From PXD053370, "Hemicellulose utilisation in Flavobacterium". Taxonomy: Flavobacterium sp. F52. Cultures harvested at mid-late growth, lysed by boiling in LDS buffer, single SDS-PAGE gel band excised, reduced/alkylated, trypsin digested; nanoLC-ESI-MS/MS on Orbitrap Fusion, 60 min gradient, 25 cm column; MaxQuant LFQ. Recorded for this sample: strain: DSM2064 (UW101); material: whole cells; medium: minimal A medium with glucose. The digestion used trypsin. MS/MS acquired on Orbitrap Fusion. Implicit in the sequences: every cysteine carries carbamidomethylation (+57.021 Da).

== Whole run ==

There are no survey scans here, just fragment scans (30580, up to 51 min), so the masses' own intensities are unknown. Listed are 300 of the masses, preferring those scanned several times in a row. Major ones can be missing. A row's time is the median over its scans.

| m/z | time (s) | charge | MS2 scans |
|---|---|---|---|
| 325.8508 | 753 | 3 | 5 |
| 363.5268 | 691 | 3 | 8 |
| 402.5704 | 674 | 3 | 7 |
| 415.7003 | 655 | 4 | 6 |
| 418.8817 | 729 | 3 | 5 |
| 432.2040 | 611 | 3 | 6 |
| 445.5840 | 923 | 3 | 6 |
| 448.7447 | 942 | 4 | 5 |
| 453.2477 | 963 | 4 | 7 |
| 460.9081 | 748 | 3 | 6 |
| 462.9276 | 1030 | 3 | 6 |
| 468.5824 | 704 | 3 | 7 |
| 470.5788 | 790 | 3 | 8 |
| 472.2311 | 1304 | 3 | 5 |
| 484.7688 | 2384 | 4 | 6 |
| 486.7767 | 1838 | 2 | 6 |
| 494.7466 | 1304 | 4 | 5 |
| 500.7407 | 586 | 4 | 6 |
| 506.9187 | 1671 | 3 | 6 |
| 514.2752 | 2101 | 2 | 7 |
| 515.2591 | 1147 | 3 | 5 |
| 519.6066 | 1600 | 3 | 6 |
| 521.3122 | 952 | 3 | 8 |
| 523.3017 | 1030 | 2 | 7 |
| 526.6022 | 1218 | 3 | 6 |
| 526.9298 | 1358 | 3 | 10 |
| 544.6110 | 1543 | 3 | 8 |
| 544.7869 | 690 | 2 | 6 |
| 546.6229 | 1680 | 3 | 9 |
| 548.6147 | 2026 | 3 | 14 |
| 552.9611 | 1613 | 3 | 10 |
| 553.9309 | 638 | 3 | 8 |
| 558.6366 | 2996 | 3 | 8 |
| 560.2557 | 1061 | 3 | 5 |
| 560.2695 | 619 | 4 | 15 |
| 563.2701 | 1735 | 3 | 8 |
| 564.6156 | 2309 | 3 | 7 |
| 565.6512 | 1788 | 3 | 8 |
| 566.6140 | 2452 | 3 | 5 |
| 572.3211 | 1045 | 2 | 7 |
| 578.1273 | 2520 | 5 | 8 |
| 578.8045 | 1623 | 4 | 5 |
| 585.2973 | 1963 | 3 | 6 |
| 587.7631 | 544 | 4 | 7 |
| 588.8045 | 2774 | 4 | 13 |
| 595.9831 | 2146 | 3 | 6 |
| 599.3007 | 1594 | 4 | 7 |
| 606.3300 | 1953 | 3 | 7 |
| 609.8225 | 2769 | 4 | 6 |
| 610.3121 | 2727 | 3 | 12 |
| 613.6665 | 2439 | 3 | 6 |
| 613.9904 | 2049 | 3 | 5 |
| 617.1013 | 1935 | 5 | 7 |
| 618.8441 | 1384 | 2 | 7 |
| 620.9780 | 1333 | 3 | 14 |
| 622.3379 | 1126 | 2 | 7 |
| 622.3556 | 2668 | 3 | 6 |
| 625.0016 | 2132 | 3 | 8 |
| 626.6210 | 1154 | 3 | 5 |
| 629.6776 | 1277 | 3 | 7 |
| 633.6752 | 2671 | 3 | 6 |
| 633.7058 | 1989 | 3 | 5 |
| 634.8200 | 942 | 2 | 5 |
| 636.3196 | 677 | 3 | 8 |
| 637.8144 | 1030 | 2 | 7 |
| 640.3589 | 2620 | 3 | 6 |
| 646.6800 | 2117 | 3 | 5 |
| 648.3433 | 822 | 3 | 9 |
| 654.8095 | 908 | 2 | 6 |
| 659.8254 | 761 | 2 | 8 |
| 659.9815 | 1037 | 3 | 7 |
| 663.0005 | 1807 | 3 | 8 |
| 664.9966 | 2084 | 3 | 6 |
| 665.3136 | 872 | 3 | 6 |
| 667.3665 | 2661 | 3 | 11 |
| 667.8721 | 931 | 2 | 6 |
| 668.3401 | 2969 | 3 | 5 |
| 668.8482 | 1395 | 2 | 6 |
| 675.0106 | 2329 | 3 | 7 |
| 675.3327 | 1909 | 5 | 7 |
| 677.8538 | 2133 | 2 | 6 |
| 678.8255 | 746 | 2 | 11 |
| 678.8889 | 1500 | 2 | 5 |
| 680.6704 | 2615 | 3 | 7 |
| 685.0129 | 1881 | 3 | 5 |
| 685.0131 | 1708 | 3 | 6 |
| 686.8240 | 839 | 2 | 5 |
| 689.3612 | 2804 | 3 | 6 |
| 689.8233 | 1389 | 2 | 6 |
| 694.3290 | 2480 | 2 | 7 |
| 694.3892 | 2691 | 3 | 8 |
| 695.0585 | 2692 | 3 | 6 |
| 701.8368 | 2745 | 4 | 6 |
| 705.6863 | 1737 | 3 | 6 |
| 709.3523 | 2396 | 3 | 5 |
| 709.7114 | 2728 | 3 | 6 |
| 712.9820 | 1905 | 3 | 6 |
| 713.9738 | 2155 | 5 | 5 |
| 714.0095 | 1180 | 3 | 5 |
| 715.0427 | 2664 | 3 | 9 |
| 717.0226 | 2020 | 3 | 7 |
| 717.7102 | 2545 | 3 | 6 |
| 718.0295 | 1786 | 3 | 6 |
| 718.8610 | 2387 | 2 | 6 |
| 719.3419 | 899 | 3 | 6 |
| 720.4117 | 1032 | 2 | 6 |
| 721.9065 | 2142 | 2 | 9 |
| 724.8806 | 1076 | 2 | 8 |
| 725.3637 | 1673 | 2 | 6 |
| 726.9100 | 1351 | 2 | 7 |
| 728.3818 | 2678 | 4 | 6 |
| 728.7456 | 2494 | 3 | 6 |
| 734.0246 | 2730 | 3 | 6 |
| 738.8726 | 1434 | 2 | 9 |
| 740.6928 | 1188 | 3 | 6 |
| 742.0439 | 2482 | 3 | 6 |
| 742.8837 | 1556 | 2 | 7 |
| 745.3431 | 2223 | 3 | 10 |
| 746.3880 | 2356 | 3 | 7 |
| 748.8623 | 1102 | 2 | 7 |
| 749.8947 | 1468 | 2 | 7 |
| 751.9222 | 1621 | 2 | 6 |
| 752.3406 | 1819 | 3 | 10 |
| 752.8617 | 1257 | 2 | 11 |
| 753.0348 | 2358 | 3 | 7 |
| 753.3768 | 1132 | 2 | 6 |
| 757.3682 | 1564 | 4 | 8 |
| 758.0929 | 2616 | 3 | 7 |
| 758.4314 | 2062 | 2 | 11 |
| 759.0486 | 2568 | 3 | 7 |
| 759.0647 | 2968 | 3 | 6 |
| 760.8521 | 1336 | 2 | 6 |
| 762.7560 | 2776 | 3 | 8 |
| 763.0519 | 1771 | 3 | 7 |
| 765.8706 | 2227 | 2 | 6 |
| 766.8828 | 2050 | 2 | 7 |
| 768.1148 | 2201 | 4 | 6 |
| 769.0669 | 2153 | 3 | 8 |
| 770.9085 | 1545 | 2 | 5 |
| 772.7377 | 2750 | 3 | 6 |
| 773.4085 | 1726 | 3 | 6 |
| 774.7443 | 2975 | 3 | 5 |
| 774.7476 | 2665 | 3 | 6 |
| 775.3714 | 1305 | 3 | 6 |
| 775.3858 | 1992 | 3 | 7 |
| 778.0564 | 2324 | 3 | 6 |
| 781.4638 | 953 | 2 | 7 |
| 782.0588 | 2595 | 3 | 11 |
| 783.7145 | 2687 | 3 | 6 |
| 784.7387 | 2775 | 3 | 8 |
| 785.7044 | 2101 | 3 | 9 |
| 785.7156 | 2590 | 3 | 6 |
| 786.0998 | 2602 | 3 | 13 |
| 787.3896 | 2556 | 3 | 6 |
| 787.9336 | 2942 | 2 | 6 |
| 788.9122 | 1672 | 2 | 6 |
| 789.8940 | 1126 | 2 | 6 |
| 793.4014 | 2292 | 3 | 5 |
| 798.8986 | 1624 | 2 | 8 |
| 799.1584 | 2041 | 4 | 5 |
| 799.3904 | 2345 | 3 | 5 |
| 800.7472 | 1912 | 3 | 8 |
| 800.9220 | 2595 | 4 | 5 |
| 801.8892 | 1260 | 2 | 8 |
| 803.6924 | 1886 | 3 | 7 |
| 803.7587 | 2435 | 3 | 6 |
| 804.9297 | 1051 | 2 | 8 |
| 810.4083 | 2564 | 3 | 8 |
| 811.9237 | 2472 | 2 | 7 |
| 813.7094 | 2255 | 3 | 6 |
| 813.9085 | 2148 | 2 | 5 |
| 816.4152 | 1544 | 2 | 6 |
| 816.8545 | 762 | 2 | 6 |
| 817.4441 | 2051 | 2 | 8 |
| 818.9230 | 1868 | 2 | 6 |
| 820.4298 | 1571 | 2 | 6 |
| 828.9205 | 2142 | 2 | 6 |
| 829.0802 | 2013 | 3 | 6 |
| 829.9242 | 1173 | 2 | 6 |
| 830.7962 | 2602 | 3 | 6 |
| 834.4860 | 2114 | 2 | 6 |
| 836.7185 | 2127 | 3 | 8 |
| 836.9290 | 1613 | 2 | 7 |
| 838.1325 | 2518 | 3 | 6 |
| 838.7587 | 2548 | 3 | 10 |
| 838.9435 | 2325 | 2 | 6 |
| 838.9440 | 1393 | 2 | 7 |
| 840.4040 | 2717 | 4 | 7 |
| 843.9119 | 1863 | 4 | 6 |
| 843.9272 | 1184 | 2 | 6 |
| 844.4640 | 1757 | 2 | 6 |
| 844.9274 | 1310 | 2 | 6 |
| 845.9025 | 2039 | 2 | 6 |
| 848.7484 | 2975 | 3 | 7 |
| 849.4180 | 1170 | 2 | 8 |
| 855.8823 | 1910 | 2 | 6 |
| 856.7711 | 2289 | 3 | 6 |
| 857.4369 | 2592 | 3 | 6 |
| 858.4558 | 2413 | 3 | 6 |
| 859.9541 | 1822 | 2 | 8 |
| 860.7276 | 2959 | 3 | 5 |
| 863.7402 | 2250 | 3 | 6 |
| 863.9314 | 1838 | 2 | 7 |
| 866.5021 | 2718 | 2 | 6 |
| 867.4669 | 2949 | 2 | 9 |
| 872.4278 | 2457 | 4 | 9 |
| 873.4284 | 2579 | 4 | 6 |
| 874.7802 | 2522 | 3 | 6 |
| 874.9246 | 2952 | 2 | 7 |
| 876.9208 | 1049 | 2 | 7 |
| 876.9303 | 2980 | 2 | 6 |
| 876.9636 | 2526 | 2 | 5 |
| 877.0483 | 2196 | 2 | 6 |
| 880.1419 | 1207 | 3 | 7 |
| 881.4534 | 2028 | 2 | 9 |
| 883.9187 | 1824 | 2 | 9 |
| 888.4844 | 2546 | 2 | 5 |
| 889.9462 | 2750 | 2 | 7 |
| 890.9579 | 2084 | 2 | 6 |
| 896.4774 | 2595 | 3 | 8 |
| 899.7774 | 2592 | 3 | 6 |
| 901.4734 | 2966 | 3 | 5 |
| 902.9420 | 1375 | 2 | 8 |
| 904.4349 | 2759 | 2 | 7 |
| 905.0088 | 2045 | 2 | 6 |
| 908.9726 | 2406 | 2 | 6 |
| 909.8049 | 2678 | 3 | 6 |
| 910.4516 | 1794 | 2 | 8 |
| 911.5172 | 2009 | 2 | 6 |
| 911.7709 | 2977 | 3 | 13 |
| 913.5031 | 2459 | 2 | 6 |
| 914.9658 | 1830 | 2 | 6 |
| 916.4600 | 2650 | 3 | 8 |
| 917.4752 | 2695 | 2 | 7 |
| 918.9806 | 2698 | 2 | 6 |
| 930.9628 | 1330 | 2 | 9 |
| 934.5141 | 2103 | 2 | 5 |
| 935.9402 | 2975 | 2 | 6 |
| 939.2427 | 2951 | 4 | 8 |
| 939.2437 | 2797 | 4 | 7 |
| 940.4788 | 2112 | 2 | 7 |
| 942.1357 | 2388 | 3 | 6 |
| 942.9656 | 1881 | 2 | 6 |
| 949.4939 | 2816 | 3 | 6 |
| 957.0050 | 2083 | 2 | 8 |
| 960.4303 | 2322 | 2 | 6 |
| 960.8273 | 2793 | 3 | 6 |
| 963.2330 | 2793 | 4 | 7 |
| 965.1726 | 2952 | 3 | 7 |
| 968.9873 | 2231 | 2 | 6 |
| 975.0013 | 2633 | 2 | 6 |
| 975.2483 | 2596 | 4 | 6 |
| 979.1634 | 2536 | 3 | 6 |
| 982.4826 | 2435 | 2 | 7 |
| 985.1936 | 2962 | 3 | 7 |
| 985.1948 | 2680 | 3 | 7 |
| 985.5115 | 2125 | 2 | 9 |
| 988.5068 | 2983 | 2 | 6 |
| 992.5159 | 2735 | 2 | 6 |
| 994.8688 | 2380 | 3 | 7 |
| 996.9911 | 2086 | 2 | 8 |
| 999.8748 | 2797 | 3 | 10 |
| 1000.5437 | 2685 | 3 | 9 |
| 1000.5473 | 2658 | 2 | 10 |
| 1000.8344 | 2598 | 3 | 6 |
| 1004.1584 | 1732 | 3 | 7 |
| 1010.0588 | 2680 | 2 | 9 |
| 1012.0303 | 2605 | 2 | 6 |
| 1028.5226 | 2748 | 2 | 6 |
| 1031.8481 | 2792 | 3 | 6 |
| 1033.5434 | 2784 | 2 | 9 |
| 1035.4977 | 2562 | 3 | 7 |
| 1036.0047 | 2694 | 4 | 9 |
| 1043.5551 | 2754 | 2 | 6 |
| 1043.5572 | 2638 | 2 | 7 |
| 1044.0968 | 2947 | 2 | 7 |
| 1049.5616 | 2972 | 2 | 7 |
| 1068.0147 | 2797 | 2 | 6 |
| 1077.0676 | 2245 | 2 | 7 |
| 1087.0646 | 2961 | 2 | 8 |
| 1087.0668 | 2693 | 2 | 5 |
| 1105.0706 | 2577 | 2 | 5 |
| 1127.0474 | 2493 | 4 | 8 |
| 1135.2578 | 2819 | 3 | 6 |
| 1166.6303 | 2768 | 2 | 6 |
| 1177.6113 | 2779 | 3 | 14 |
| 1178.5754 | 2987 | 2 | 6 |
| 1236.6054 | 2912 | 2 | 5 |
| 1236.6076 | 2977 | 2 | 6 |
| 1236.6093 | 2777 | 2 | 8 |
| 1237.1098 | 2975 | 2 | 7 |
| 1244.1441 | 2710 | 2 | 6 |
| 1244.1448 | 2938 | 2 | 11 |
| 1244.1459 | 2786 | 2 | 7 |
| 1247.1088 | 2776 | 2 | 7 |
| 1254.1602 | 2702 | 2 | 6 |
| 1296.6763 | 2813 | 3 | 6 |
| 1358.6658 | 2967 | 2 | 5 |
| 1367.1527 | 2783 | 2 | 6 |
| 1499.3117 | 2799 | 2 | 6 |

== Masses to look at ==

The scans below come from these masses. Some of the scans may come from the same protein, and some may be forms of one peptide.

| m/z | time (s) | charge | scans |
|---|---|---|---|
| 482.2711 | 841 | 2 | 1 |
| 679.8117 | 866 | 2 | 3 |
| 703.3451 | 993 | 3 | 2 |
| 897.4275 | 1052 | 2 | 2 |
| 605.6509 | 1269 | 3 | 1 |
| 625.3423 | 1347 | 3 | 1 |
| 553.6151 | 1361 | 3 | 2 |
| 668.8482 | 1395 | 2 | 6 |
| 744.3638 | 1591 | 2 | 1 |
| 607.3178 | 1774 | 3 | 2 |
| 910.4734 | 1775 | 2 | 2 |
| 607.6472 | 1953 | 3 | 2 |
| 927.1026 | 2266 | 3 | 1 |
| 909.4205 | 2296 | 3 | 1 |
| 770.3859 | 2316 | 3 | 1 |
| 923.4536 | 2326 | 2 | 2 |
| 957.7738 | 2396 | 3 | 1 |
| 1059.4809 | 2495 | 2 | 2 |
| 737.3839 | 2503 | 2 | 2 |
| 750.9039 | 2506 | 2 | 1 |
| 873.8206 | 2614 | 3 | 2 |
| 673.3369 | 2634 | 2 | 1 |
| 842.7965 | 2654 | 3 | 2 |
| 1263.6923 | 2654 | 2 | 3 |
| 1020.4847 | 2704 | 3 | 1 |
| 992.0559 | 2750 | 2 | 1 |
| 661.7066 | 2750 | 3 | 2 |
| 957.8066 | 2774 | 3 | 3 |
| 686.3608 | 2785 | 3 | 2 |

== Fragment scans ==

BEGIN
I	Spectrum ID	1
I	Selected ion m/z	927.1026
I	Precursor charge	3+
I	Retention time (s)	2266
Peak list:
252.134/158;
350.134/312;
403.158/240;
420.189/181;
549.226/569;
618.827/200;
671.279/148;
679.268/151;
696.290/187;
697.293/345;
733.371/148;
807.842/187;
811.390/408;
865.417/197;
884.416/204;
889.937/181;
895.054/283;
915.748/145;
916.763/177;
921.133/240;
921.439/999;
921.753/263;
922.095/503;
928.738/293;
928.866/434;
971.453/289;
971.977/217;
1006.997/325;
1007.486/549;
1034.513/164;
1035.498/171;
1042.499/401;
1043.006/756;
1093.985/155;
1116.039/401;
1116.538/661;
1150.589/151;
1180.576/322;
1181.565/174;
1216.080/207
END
Leading candidate: EGYAQFAAYNSHYQTQEFPISSIK [high, 90%]
Fragment ions:
921.44: precursor-NH3(3+)
1043.01: y18(2+)+i
1116.54: y19(2+)+i
549.23: b5
1042.50: y18(2+)
1116.04: y19(2+)
1007.00: y17(2+)
350.13: b3
971.45: y16(2+)
403.16: b4-H2O
696.29: b6
420.19: int. GYAQ
889.94: y15(2+)
679.27: b6-NH3

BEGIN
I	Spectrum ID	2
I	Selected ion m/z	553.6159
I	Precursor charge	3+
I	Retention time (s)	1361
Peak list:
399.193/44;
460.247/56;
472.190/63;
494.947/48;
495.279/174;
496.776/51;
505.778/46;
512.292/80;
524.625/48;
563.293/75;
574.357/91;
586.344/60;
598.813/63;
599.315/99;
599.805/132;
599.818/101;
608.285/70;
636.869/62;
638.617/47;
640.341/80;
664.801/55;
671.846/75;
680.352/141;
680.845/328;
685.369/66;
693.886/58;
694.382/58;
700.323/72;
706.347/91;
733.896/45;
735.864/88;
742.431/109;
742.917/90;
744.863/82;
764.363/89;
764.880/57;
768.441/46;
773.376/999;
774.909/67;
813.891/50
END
Leading candidate: LGEYADEIKQIHDK [very high, 99%]
Fragment ions:
773.38: y13(2+)
680.35: y11(2+)
764.36: y13-H2O(2+)
735.86: y12-H2O(2+)
744.86: y12(2+)
512.29: y4
640.34: y5
563.29: y9(2+)
671.85: y11-NH3(2+)
598.81: y10(2+)
764.88: y13-NH3(2+)
496.78: y8-H2O(2+)
505.78: y8(2+)
768.44: y6
399.19: y3

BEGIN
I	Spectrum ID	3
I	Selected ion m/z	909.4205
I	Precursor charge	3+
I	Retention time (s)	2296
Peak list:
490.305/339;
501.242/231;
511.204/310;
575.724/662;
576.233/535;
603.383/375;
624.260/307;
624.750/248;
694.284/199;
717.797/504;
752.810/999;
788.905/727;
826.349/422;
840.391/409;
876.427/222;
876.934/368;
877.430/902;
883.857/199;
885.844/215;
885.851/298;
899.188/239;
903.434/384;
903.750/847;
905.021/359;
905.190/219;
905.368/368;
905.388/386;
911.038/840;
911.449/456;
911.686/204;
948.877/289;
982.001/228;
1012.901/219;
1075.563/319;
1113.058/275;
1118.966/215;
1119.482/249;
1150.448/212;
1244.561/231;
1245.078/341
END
Leading candidate: THSSGDHGNQEPWAFDEEVITITR [high, 90%]
Fragment ions:
752.81: b14(2+)
903.75: precursor-NH3(3+)
788.91: y13(2+)
575.72: b11(2+)
826.35: b15(2+)
903.43: precursor-H2O(3+)
603.38: y5
490.31: y4
1075.56: y9
511.20: b10(2+)
624.26: b12(2+)
1244.56: y22(2+)
1012.90: b18(2+)
1118.97: b20(2+)
1150.45: b11
883.86: b16(2+)

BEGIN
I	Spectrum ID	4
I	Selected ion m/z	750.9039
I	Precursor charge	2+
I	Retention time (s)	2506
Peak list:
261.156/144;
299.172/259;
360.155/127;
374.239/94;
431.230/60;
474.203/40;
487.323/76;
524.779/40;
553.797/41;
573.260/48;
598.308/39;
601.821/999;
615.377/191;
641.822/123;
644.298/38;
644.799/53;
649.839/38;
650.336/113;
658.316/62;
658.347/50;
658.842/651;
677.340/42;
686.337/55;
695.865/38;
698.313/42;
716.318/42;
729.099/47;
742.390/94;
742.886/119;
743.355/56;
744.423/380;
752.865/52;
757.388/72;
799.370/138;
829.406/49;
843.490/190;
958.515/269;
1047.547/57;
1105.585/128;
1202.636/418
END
Leading candidate: LANPFDVEQLINK [very high, 99%]
Fragment ions:
601.82: y10(2+)
658.84: y11(2+)
1202.64: y10
744.42: y6
958.52: y8
299.17: b3
615.38: y5
843.49: y7
261.16: y2
1105.59: y9
360.16: int. PFD
742.89: precursor-NH3(2+)+i
650.34: y11-NH3(2+)
742.39: precursor-NH3(2+)
374.24: y3
487.32: y4
757.39: b7
658.32: b6
716.32: int. PFDVEQ
649.84: y11-H2O(2+)

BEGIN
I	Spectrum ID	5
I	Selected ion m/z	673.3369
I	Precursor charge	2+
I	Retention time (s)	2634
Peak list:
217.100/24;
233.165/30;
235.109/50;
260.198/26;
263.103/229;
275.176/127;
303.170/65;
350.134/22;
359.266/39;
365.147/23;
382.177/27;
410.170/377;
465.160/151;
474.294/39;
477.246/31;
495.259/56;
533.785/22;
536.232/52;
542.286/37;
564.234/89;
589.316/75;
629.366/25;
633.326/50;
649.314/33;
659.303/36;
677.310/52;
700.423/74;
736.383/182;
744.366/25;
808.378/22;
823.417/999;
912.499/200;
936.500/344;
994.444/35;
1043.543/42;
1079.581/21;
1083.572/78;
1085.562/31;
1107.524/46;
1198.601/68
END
Leading candidate: FDFISFDDVIK [low, 50%]; else FDFISFDDVLK [low, 50%]
The sequence fits with Ile and with Leu.
Fragment ions (best match):
823.42: y7
410.17: b3
936.50: y8
263.10: b2
736.38: y6
465.16: int. SFDD
1083.57: y9
589.32: y5
1198.60: y10
495.26: int. FISF
235.11: a2
359.27: y3
474.29: y4
542.29: y9(2+)
382.18: a3
260.20: y2
350.13: int. SFD
533.79: y9-NH3(2+)

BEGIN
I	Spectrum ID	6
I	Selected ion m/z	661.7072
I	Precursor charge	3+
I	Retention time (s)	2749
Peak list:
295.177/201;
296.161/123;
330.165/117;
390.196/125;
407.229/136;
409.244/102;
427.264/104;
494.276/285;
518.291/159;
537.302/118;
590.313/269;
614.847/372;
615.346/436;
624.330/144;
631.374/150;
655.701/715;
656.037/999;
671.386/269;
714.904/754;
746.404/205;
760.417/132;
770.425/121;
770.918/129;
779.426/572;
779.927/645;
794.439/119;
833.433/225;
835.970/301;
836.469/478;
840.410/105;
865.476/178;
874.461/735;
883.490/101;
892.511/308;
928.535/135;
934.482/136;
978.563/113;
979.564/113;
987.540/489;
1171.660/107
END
Leading candidate: QALLESLGALINELKENK [very high, 99%]
Fragment ions:
656.04: precursor-NH3(3+)
714.90: y13(2+)
874.46: y7
655.70: precursor-H2O(3+)
779.93: y14(2+)+i
779.43: y14(2+)
987.54: y8
836.47: y15(2+)+i
615.35: y11(2+)+i
614.85: y11(2+)
892.51: y16(2+)
835.97: y15(2+)
494.28: y8(2+)
671.39: y12(2+)
295.18: b3-H2O
865.48: b9-H2O
518.29: y4
631.37: y5
624.33: b6-H2O
760.42: y6
770.92: y14-NH3(2+)
390.20: y3
296.16: b3-NH3
770.43: y14-H2O(2+)
794.44: b8-H2O
537.30: b5-H2O
330.17: int. LES
978.56: b10-H2O
979.56: b10-H2O+i
1171.66: y10
409.24: b4-NH3
883.49: b9
Likely also present: AFDLIDYVITSGVGGESIK (3+), giving y6 590.31, y8 746.40, y9 833.43, y10 934.48

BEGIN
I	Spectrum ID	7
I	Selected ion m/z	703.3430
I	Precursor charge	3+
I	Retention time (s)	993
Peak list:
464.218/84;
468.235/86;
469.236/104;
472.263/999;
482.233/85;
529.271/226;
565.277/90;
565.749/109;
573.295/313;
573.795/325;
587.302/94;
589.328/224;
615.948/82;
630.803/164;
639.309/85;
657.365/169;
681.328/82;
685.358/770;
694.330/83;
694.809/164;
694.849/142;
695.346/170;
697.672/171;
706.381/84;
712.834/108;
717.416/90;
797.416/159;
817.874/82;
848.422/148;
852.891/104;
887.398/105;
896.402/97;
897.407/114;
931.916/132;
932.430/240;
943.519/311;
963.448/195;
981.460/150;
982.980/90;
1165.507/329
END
Leading candidate: GTRVDGVYDSDPEKNASAVK [very high, 99%]
Fragment ions:
472.26: y9(2+)
685.36: b7
1165.51: b11
573.80: y11(2+)+i
573.30: y11(2+)
943.52: y9
529.27: b5
589.33: y6
963.45: b9
697.67: precursor-NH3(3+)
657.37: a7
630.80: y12(2+)
981.46: b19(2+)
848.42: b8
931.92: b18(2+)
887.40: b17-H2O(2+)
469.24: int. PEKN
852.89: b16(2+)
896.40: b17(2+)
717.42: y7
482.23: b9(2+)

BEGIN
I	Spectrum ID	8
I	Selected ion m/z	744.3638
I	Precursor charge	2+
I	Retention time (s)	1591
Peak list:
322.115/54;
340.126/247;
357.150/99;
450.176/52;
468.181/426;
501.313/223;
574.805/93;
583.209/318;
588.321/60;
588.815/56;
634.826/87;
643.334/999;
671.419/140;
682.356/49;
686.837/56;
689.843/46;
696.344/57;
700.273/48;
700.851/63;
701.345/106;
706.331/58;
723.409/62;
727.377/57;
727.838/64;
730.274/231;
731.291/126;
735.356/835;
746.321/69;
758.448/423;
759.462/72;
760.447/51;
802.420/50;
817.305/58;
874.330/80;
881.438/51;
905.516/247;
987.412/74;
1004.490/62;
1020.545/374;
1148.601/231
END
Leading candidate: SDHQDFSGIGAVVR [very high, 99%]
Fragment ions:
643.33: y12(2+)
735.36: precursor-H2O(2+)
468.18: b4
758.45: y8
1020.55: y10
583.21: b5
340.13: b3
905.52: y9
730.27: b6
1148.60: y11
501.31: y5
671.42: y7
574.81: y11(2+)
634.83: y12-NH3(2+)
874.33: b8
987.41: b9
700.85: y13(2+)
817.31: b7
322.12: b3-H2O
450.18: b4-H2O

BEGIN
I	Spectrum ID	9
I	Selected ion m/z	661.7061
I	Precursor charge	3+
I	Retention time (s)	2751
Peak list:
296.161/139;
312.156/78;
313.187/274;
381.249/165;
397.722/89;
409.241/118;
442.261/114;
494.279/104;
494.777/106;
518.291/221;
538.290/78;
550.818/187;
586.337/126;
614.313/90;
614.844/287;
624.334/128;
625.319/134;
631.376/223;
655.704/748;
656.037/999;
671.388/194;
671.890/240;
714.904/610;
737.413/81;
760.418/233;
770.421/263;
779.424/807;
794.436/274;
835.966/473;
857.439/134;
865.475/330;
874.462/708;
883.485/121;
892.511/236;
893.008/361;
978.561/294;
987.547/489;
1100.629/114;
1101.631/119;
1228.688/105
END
Same precursor as scan 6 and at about the same time. The peaks in common include scan 6's y8, y8(2+), y11(2+), y12(2+), y13(2+), y14(2+), y15(2+) and y16(2+).
Leading candidate: QALLESLGALINELKENK [very high, 99%]
Fragment ions:
656.04: precursor-NH3(3+)
779.42: y14(2+)
655.70: precursor-H2O(3+)
874.46: y7
714.90: y13(2+)
987.55: y8
835.97: y15(2+)
893.01: y16(2+)+i
865.48: b9-H2O
978.56: b10-H2O
614.84: y11(2+)
794.44: b8-H2O
313.19: b3
770.42: y14-H2O(2+)
671.89: y12(2+)+i
892.51: y16(2+)
760.42: y6
631.38: y5
518.29: y4
671.39: y12(2+)
550.82: y9(2+)
296.16: b3-NH3
625.32: b6-NH3
857.44: y7-NH3
624.33: b6-H2O
586.34: y10(2+)
883.49: b9
1101.63: y9+i
409.24: b4-NH3
1100.63: y9
494.78: y8(2+)+i
1228.69: y11
494.28: y8(2+)
737.41: b7-H2O
538.29: b5-NH3

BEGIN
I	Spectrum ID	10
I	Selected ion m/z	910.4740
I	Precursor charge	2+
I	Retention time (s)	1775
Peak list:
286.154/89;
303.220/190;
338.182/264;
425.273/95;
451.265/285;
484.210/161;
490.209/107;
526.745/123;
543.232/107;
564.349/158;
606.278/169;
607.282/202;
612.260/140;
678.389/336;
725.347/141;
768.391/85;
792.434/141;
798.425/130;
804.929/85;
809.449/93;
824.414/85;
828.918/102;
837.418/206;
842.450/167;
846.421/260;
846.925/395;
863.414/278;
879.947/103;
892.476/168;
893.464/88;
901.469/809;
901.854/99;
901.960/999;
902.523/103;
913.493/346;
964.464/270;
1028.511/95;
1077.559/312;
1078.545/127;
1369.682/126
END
Leading candidate: HSLLLNNTFNTFDRK [very high, 99%]
Fragment ions:
901.96: precursor-NH3(2+)
901.47: precursor-H2O(2+)
678.39: b6
451.27: b4
338.18: b3
837.42: b14(2+)
564.35: b5
792.43: b7
798.43: y13(2+)
1369.68: y11
828.92: b14-NH3(2+)
1028.51: y8

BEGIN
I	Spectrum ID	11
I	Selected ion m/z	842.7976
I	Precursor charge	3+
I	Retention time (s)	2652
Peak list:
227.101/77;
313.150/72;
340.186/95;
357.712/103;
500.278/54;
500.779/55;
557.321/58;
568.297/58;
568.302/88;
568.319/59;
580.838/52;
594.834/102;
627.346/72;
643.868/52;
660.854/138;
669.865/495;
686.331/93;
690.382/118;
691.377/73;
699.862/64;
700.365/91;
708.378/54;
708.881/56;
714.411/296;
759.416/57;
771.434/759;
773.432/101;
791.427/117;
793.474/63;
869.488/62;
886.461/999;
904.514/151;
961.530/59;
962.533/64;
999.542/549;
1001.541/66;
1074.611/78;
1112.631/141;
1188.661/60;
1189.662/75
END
Leading candidate: VLFTTQTLGLNPEILDGPEIISR [very high, 99%]
Fragment ions:
886.46: y8
771.43: y7
999.54: y9
669.87: y12(2+)
714.41: y6
904.51: b8
1112.63: y10
660.85: y12-H2O(2+)
690.38: b6
791.43: b7
357.71: y6(2+)
340.19: int. PEI
1074.61: b10
227.10: int. PE
1189.66: b11+i
962.53: b9+i
1188.66: b11
961.53: b9
568.30: int. PEILD
500.78: y9(2+)+i
500.28: y9(2+)

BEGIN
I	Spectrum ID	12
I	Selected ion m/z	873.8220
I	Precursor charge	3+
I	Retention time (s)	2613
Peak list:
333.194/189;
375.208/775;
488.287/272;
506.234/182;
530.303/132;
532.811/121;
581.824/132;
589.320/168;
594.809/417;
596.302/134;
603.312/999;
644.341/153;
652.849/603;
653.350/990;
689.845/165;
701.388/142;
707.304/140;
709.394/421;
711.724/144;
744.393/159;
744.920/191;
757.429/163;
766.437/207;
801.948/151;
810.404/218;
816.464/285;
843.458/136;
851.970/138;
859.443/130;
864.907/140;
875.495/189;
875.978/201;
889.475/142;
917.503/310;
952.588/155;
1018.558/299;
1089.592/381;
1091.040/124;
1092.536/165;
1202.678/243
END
Leading candidate: QNKPNDLPANIVIIATTSQILPMK [high, 90%]
Fragment ions:
603.31: b11(2+)
375.21: y3
652.85: b12(2+)
709.39: b13(2+)
594.81: b11-NH3(2+)
1089.59: y10
917.50: y8
1018.56: y9
816.46: y7
488.29: y4
1202.68: y11
810.40: b7
1092.54: b10
757.43: b14-NH3(2+)
644.34: b12-NH3(2+)
851.97: b16(2+)
843.46: b16-NH3(2+)

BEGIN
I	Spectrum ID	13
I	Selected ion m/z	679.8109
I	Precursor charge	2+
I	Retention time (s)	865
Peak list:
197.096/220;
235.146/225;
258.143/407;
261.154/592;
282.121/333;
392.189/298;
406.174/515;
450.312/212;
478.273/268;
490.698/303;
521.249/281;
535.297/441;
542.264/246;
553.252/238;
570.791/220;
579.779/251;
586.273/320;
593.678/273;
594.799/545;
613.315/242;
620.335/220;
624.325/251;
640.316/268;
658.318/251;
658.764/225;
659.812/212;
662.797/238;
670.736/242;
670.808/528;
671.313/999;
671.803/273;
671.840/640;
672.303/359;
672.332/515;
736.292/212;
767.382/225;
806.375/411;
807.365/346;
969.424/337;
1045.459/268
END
Leading candidate: KGENYDVYENK [high, 90%]
Fragment ions:
671.31: precursor-NH3(2+)
261.15: y2
670.81: precursor-H2O(2+)
806.38: b7
969.42: b8
553.25: y4

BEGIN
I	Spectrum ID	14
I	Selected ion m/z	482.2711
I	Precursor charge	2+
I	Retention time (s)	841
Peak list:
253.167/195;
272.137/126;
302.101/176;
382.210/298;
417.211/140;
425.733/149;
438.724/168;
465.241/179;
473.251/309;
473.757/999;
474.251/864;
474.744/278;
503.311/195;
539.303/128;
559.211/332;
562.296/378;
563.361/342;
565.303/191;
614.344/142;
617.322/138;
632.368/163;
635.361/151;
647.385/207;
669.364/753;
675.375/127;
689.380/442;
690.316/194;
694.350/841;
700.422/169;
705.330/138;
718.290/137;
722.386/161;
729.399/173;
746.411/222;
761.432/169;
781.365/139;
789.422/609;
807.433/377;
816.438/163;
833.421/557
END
Leading candidate: IREYLNR [very high, 99%]
Fragment ions:
473.76: precursor-NH3(2+)
694.35: y5
789.42: b6
833.42: y6-NH3
562.30: b4
382.21: b3-NH3
647.39: a5
253.17: b2-NH3
565.30: y4
761.43: a6
425.73: y6(2+)
417.21: y6-NH3(2+)
675.38: b5
272.14: y2-NH3

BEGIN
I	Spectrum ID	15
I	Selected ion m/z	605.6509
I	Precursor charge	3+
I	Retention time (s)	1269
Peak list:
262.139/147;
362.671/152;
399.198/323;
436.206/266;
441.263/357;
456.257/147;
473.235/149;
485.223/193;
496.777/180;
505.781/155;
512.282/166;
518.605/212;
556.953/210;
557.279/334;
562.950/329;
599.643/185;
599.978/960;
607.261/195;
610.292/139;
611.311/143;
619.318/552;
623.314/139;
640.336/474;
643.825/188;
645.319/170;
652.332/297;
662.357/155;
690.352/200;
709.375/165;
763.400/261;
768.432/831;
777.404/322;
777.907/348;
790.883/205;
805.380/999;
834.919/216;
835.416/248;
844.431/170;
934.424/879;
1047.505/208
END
Against scan 2, the neutral mass is about 156.10 Da heavier. Recurring here: that scan's y3, y4, y5, y6 and y8(2+).
Leading candidate: RLGEYADEIKQIHDK [very high, 99%]
Fragment ions:
805.38: b7
599.98: precursor-NH3(3+)
934.42: b8
768.43: y6
619.32: b5
640.34: y5
441.26: y7(2+)
777.91: b13(2+)+i
399.20: y3
777.40: b13(2+)
652.33: b11(2+)
835.42: b14(2+)+i
834.92: b14(2+)
1047.51: b9
690.35: b6
643.83: b11-NH3(2+)
599.64: precursor-H2O(3+)
496.78: y8-H2O(2+)
512.28: y4
505.78: y8(2+)
662.36: a6
262.14: y2
456.26: b4
623.31: y5-NH3

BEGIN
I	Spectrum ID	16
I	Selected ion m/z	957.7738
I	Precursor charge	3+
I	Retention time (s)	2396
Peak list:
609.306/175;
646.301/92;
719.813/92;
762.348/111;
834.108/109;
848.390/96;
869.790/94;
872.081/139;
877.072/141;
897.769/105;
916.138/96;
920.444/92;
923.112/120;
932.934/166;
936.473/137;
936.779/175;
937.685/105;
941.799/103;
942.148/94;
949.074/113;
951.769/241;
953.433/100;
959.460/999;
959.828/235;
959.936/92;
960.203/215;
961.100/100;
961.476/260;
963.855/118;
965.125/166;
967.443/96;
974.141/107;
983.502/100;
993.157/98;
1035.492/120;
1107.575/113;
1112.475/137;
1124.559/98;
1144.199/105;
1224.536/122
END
Leading candidate: ENPFKDFEIGNM(+15.99)SESNYDLIDLHK [low, 60%]
Fragment ions:
951.77: precursor-H2O(3+)
609.31: y10(2+)
932.93: y16(2+)
646.30: b11(2+)
719.81: b12(2+)

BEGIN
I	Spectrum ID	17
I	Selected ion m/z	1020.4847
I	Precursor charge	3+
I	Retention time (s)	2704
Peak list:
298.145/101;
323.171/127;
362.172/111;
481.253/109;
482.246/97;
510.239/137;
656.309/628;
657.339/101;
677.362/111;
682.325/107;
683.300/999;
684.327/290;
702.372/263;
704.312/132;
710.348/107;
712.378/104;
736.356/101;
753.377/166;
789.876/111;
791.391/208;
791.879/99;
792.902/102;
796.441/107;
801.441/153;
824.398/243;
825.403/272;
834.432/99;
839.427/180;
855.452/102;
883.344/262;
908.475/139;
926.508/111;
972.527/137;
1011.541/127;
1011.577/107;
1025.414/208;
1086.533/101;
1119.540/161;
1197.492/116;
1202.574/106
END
Leading candidate: VFDFFPAPGQFINTLPAATAADTDETM(+15.99)R [high, 90%]
Fragment ions:
683.30: y13(2+)
656.31: b5
883.34: y7
824.40: b7
1025.41: y9
323.17: int. PAPG
1197.49: y11
362.17: b3
1202.57: y23(2+)
657.34: int. PGQFIN

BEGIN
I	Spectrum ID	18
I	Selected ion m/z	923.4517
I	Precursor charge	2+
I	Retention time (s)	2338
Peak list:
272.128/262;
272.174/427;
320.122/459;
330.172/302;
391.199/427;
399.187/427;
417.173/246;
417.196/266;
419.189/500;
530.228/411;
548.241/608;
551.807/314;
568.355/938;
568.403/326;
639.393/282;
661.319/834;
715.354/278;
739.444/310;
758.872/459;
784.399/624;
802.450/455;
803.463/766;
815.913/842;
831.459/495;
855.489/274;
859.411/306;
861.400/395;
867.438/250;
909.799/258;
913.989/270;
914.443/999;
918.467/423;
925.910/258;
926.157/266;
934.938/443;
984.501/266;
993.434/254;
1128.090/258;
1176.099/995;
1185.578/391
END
Leading candidate: TDLSMISDEN(+0.98)GKFIFK [moderate, 65%]
Fragment ions:
914.44: precursor-H2O(2+)
661.32: b6
548.24: b5
758.87: y13(2+)
399.19: b4-H2O
530.23: b5-H2O
1185.58: y10
739.44: y6
330.17: b3
715.35: y12(2+)
417.20: b4

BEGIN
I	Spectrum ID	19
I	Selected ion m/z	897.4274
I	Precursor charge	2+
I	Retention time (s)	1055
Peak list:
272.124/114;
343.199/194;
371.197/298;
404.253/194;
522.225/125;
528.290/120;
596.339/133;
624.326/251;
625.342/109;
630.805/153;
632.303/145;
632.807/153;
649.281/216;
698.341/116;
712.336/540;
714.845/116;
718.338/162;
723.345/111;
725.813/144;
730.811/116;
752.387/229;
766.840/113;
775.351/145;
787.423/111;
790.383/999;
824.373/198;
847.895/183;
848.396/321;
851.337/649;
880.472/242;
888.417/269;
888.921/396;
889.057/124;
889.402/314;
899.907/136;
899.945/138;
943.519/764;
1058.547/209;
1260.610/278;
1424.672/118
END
Against scan 7, this peptide measures about 314.17 Da lighter. The peaks in common include that scan's y9 and y12(2+). Moved by the same mass, divided by the ion's charge: that scan's b7 to 371.20 (b4 here), b9 to 649.28 (b6 here), b11 to 851.34 (b8 here), b19(2+) to 824.37 (b16(2+) here).
Leading candidate: VDGVYDSDPEKNASAVK [very high, 99%]
Fragment ions:
790.38: y15(2+)
943.52: y9
851.34: b8
712.34: y13(2+)
888.92: precursor-NH3(2+)
848.40: y16(2+)+i
371.20: b4
1260.61: y12
888.42: precursor-H2O(2+)
649.28: b6
1058.55: y10
824.37: b16(2+)
343.20: a4
404.25: y4
847.90: y16(2+)
630.81: y12(2+)
730.81: b14-NH3(2+)
272.12: b3

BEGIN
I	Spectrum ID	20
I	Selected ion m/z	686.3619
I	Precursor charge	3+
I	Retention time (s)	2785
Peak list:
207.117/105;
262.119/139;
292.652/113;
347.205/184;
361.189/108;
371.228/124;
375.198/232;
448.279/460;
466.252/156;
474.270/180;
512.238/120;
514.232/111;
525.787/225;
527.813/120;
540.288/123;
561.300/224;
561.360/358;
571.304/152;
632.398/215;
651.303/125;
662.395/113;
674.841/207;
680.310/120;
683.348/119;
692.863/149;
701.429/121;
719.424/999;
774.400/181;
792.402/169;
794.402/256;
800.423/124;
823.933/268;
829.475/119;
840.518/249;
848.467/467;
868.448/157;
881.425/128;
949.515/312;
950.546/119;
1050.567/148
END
Leading candidate: GFGIVSLFDATTESAISTLK [very high, 99%]
Fragment ions:
719.42: y7
848.47: y8
448.28: y4
561.36: y5
949.52: y9
375.20: b4
525.79: y10(2+)
561.30: b6
632.40: y6
347.21: a4
474.27: b5
792.40: y15(2+)
466.25: y9-H2O(2+)
1050.57: y10
262.12: b3
701.43: y7-H2O
683.35: y13-H2O(2+)

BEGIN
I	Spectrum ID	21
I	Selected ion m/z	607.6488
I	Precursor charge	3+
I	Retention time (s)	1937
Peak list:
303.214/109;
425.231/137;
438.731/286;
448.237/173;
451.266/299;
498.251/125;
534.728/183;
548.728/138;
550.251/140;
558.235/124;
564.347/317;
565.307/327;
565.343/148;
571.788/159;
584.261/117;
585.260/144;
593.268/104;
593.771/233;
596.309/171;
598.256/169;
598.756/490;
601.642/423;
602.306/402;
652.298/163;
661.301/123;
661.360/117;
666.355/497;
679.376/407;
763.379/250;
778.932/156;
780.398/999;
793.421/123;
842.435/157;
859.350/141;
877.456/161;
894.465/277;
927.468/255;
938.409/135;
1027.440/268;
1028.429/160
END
Compared with scan 10, this peptide measures about 0.99 Da heavier. The peaks in common include scan 10's b4 and b5. Shifted by that mass: scan 10's b6 to 679.38, b7 to 793.42.
Leading candidate: HSLLLN(+0.98)NTFNTFDRK [very high, 99%]
Fragment ions:
780.40: y6
666.36: y5
601.64: precursor-H2O(3+)
679.38: b6
565.31: y4
564.35: b5
451.27: b4
438.73: b8-H2O(2+)
894.47: b8
927.47: y7
763.38: y6-NH3
571.79: y9(2+)
842.44: y14(2+)
793.42: b7
661.36: b6-H2O
303.21: y2

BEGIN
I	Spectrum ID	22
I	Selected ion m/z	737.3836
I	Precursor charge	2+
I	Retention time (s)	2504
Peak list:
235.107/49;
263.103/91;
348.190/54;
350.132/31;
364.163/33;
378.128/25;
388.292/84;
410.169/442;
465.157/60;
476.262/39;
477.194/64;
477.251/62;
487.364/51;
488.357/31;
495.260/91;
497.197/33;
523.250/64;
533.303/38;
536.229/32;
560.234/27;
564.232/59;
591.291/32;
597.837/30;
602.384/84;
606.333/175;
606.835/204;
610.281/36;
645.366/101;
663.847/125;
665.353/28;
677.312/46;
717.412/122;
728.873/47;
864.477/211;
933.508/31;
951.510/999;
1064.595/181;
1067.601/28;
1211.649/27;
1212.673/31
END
Leading candidate: FDFISFDDVIKK [low, 50%]; else FDFISFDDVLKK [low, 50%]
The sequence fits with Ile and with Leu.
Fragment ions (best match):
951.51: y8
410.17: b3
864.48: y7
606.84: y10(2+)+i
1064.60: y9
606.33: y10(2+)
663.85: y11(2+)
717.41: y6
495.26: a4
263.10: b2
388.29: y3
602.38: y5
477.19: int. FDDV
523.25: b4
465.16: int. SFDD
348.19: int. FIS
487.36: y4
235.11: a2
728.87: precursor-NH3(2+)
476.26: y8(2+)
610.28: b5
933.51: y8-H2O
350.13: int. SFD
1211.65: y10
378.13: int. FDD

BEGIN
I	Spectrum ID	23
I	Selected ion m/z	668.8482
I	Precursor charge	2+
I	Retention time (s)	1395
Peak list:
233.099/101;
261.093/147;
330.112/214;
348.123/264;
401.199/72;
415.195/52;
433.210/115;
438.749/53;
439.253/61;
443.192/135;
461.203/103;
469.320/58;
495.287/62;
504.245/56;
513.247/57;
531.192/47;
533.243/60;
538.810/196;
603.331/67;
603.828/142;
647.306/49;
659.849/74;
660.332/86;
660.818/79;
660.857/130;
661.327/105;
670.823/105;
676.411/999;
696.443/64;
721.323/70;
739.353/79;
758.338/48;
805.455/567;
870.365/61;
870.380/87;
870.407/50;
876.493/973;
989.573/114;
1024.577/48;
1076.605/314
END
Leading candidate: MESIAEPYIKR [very high, 99%]
Fragment ions:
676.41: y5
876.49: y7
805.46: y6
1076.61: y9
348.12: b3
330.11: b3-H2O
538.81: y9(2+)
261.09: b2
443.19: b4-H2O
433.21: a4
989.57: y8
461.20: b4
233.10: a2
660.33: precursor-NH3(2+)
659.85: precursor-H2O(2+)
401.20: int. ESIA
603.33: y10(2+)
495.29: y8(2+)
438.75: y7(2+)
758.34: b7

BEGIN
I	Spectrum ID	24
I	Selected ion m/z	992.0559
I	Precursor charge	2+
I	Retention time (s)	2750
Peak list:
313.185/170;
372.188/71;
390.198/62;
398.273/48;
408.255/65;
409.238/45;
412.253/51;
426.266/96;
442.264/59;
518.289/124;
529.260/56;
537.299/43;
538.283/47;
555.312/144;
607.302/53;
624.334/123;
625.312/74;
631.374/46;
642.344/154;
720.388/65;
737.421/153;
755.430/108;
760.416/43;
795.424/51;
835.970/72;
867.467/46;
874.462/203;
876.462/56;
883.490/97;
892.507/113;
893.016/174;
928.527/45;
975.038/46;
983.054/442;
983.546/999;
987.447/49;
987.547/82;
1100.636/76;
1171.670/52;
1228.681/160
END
The same neutral mass as scan 9, at another charge and at about the same time. Recurring here: that scan's y5, y6, y7, y8, y9, y11, y15(2+) and y16(2+).
Leading candidate: QALLESLGALINELKENK [very high, 99%]
Fragment ions:
983.55: precursor-NH3(2+)
983.05: precursor-H2O(2+)
874.46: y7
893.02: y16(2+)+i
313.19: b3
1228.68: y11
642.34: b6
737.42: b7-H2O
555.31: b5
518.29: y4
624.33: b6-H2O
892.51: y16(2+)
755.43: b7
883.49: b9
426.27: b4
987.55: y8
1100.64: y9
625.31: b6-NH3
835.97: y15(2+)
372.19: y3-H2O
408.26: b4-H2O
390.20: y3
1171.67: y10
795.42: b8-NH3
412.25: int. ALIN
398.27: a4
538.28: b5-NH3
631.37: y5
409.24: b4-NH3
760.42: y6
537.30: b5-H2O

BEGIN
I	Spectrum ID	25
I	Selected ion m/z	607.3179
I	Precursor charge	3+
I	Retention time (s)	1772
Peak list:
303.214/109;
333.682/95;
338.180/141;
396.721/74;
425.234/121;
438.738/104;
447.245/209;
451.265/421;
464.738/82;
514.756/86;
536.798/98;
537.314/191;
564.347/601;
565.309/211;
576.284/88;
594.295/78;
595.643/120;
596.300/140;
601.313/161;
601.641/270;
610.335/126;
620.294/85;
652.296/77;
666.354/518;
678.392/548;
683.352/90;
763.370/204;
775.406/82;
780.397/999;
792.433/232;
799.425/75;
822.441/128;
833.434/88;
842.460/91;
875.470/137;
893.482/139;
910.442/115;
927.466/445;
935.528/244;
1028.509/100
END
The same neutral mass as scan 10, at another charge and at about the same time. The peaks in common include that scan's b3, b4, b5, b6, b7 and y8.
Leading candidate: HSLLLNNTFNTFDRK [very high, 99%]
Fragment ions:
780.40: y6
564.35: b5
678.39: b6
666.35: y5
927.47: y7
451.27: b4
601.64: precursor-NH3(3+)
792.43: b7
565.31: y4
447.25: b8(2+)
763.37: y6-NH3
601.31: precursor-H2O(3+)
338.18: b3
893.48: b8
875.47: b8-H2O
910.44: y7-NH3
303.21: y2
1028.51: y8
333.68: y5(2+)
833.43: y14-NH3(2+)
514.76: y8(2+)
620.29: y10-NH3(2+)
775.41: b7-NH3
396.72: b7(2+)

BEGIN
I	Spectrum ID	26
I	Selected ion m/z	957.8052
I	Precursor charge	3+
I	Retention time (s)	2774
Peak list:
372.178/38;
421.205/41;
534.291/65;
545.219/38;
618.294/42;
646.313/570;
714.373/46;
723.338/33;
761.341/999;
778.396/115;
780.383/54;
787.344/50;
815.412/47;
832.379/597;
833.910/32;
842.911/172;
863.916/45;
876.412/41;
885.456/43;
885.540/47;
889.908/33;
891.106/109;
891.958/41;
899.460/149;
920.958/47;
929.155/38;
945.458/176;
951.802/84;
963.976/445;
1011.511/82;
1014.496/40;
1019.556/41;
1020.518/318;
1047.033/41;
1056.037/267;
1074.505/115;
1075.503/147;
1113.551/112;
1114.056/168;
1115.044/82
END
Leading candidate: SLGN(+0.98)GDLEDVKALIEELEIADPETGSR [moderate, 80%]
Fragment ions:
761.34: y7
832.38: y8
646.31: y6
963.98: b18(2+)
1020.52: b19(2+)
1056.04: b20(2+)
945.46: y9
842.91: b16(2+)
1114.06: b21(2+)+i
899.46: b17(2+)
1075.50: y10+i
1074.51: y10
778.40: b15(2+)
1113.55: b21(2+)
951.80: precursor-H2O(3+)
1011.51: b19-H2O(2+)
787.34: b8
1047.03: b20-H2O(2+)
545.22: b6
372.18: int. IEE
723.34: y13(2+)
833.91: b16-H2O(2+)

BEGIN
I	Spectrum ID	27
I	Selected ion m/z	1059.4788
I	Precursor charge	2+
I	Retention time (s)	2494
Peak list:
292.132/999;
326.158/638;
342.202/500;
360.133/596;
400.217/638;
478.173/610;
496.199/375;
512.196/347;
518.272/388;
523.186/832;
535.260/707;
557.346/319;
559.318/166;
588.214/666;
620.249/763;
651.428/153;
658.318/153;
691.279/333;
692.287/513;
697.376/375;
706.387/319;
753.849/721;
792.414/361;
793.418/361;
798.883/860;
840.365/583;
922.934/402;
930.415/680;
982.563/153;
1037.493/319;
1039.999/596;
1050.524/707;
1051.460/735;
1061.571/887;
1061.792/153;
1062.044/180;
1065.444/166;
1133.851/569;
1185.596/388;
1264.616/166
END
Leading candidate: YMNNPAYDLENSFVLGDR [high, 90%]
Fragment ions:
620.25: b5
793.42: y7
691.28: b6
706.39: y6
559.32: y5
1264.62: y11

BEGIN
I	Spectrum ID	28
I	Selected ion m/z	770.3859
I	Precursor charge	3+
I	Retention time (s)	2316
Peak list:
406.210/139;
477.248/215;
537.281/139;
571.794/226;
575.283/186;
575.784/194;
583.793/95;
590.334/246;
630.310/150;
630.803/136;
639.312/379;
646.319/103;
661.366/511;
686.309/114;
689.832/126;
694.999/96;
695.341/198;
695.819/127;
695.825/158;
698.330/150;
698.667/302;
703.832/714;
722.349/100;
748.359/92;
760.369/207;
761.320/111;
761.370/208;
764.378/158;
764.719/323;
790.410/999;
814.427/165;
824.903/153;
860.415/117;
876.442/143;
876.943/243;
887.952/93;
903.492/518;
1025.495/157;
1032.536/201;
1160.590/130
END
Leading candidate: FLNKKEEEMQEIEALAAGMK [high, 90%]
Fragment ions:
790.41: y8
703.83: b11(2+)
903.49: y9
661.37: y7
639.31: b10(2+)
764.72: precursor-NH3(3+)
590.33: y6
571.79: y11-H2O(2+)
477.25: y5
760.37: b12(2+)
1032.54: y10
575.78: b9(2+)+i
575.28: b9(2+)
764.38: precursor-H2O(3+)
824.90: b13(2+)
630.31: b10-H2O(2+)
406.21: y4
630.80: b10-NH3(2+)
1160.59: y11
860.42: b14(2+)
646.32: y12(2+)

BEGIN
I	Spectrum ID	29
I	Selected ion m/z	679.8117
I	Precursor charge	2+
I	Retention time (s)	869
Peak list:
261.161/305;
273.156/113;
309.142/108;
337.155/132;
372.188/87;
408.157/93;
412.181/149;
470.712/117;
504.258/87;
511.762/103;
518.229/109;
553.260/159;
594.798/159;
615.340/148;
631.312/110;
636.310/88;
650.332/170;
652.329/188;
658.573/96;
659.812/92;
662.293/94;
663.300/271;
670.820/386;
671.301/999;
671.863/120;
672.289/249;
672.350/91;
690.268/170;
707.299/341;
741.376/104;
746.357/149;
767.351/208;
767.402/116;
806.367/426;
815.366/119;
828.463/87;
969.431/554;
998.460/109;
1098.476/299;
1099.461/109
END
Same precursor as scan 13 and at about the same time. Recurring here: scan 13's b7, b8 and y4.
Leading candidate: KGENYDVYENK [very high, 99%]
Fragment ions:
671.30: precursor-NH3(2+)
969.43: b8
806.37: b7
707.30: b6
1098.48: b9
767.35: y6
652.33: y5
690.27: b6-NH3
553.26: y4
412.18: b4-NH3
372.19: y3-H2O

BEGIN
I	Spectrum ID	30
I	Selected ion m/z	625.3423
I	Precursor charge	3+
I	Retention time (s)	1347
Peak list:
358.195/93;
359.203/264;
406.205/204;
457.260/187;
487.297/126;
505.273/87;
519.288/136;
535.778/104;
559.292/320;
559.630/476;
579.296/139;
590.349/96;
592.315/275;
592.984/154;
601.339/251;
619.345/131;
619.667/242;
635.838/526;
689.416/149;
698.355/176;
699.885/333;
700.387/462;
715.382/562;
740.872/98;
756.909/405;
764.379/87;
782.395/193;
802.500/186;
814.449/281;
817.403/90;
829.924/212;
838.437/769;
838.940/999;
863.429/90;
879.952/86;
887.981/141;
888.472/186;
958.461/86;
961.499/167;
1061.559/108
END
Leading candidate: VVYNKIEDVVNNKPSR [very high, 99%]
Fragment ions:
838.94: y14(2+)+i
838.44: y14(2+)
715.38: y6
635.84: y11(2+)
559.63: y14(3+)+i
700.39: y12(2+)+i
756.91: y13(2+)
699.89: y12(2+)
559.29: y14(3+)
814.45: y7
592.32: y15(3+)
359.20: y3
601.34: y5
619.67: precursor-NH3(3+)
829.92: y14-NH3(2+)
406.21: int. YNK
457.26: y8(2+)
698.36: y6-NH3
961.50: b8
887.98: y15(2+)
579.30: y10(2+)
519.29: int. YNKI
487.30: y4
358.20: y6(2+)
505.27: int. VYNK

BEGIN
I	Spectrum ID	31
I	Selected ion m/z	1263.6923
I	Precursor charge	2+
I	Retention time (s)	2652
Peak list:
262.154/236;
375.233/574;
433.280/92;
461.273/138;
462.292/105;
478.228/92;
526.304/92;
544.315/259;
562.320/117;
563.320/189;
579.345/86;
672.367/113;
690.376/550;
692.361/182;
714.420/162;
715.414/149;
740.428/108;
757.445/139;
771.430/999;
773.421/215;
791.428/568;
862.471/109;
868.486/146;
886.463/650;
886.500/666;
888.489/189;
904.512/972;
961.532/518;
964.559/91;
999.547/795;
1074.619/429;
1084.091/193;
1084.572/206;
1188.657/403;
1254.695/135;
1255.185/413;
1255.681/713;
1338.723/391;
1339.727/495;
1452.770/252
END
Same neutral mass as scan 11, at another charge and at about the same time. The peaks in common include scan 11's b8, b9, b10, b11, y6, y7, y8 and y9.
Leading candidate: VLFTTQTLGLNPEILDGPEIISR [very high, 99%]
Fragment ions:
771.43: y7
904.51: b8
999.55: y9
1255.68: precursor-NH3(2+)+i
886.50: b8-H2O
886.46: y8
375.23: y3
791.43: b7
690.38: b6
961.53: b9
1339.73: y12+i
1074.62: b10
1255.19: precursor-NH3(2+)
1188.66: b11
1338.72: y12
544.32: b5-H2O
1452.77: y13
262.15: y2
773.42: b7-H2O
1084.09: y20(2+)
714.42: y6
868.49: y16(2+)
461.27: b4
1254.70: precursor-H2O(2+)
562.32: b5
672.37: b6-H2O
433.28: a4
478.23: int. FTTQ

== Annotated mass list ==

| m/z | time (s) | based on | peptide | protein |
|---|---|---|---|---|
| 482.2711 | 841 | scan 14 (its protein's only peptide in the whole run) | IREYLNR | Site-specific recombinase XerD (A0ABY0LGM0) (rests on one peptide) |
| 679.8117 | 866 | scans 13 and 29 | KGENYDVYENK | - |
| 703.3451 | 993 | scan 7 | GTRVDGVYDSDPEKNASAVK | pyrH |
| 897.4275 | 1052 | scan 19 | VDGVYDSDPEKNASAVK | pyrH |
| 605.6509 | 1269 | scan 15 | RLGEYADEIKQIHDK | pyrH |
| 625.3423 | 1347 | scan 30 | VVYNKIEDVVNNKPSR | - |
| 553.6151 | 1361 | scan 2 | LGEYADEIKQIHDK | pyrH |
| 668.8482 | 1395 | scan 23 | MESIAEPYIKR | pyrH |
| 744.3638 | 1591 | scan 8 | SDHQDFSGIGAVVR | Susd and RagB outer membrane lipoprotein (A0AAC9GIZ0) |
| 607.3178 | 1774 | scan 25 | HSLLLNNTFNTFDRK | - |
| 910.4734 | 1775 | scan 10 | HSLLLNNTFNTFDRK | - |
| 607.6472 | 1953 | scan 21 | HSLLLN(+0.98)NTFNTFDRK | - |
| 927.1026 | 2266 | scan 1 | EGYAQFAAYNSHYQTQEFPISSIK | - |
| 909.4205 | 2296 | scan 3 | THSSGDHGNQEPWAFDEEVITITR | - |
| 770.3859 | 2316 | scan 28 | FLNKKEEEMQEIEALAAGMK | - |
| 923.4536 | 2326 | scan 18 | TDLSMISDEN(+0.98)GKFIFK (uncertain) | - |
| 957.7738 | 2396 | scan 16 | ENPFKDFEIGNM(+15.99)SESNYDLIDLHK (uncertain) | - |
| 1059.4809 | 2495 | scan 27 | YMNNPAYDLENSFVLGDR | - |
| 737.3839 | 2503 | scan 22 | FDFISFDDVIKK (I or L uncertain) | pyrH |
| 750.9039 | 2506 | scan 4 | LANPFDVEQLINK | - |
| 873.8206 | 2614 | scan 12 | QNKPNDLPANIVIIATTSQILPMK | - |
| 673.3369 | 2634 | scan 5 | FDFISFDDVIK (I or L uncertain) | pyrH |
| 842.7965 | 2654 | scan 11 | VLFTTQTLGLNPEILDGPEIISR | - |
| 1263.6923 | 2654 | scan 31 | VLFTTQTLGLNPEILDGPEIISR | - |
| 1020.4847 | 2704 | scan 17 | VFDFFPAPGQFINTLPAATAADTDETM(+15.99)R | - |
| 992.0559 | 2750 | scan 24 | QALLESLGALINELKENK | - |
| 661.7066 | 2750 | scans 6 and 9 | QALLESLGALINELKENK | - |
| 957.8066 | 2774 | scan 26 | SLGN(+0.98)GDLEDVKALIEELEIADPETGSR (uncertain) | - |
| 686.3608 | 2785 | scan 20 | GFGIVSLFDATTESAISTLK | - |

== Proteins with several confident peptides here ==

- Scans 2, 5, 7, 15, 19, 22 and 23: 7 peptides of Uridylate kinase (pyrH, A0AAC9GHZ7, Flavobacterium anhuiense). These scans cover residues 27-41, 104-114 and 158-189 of its 235 residues.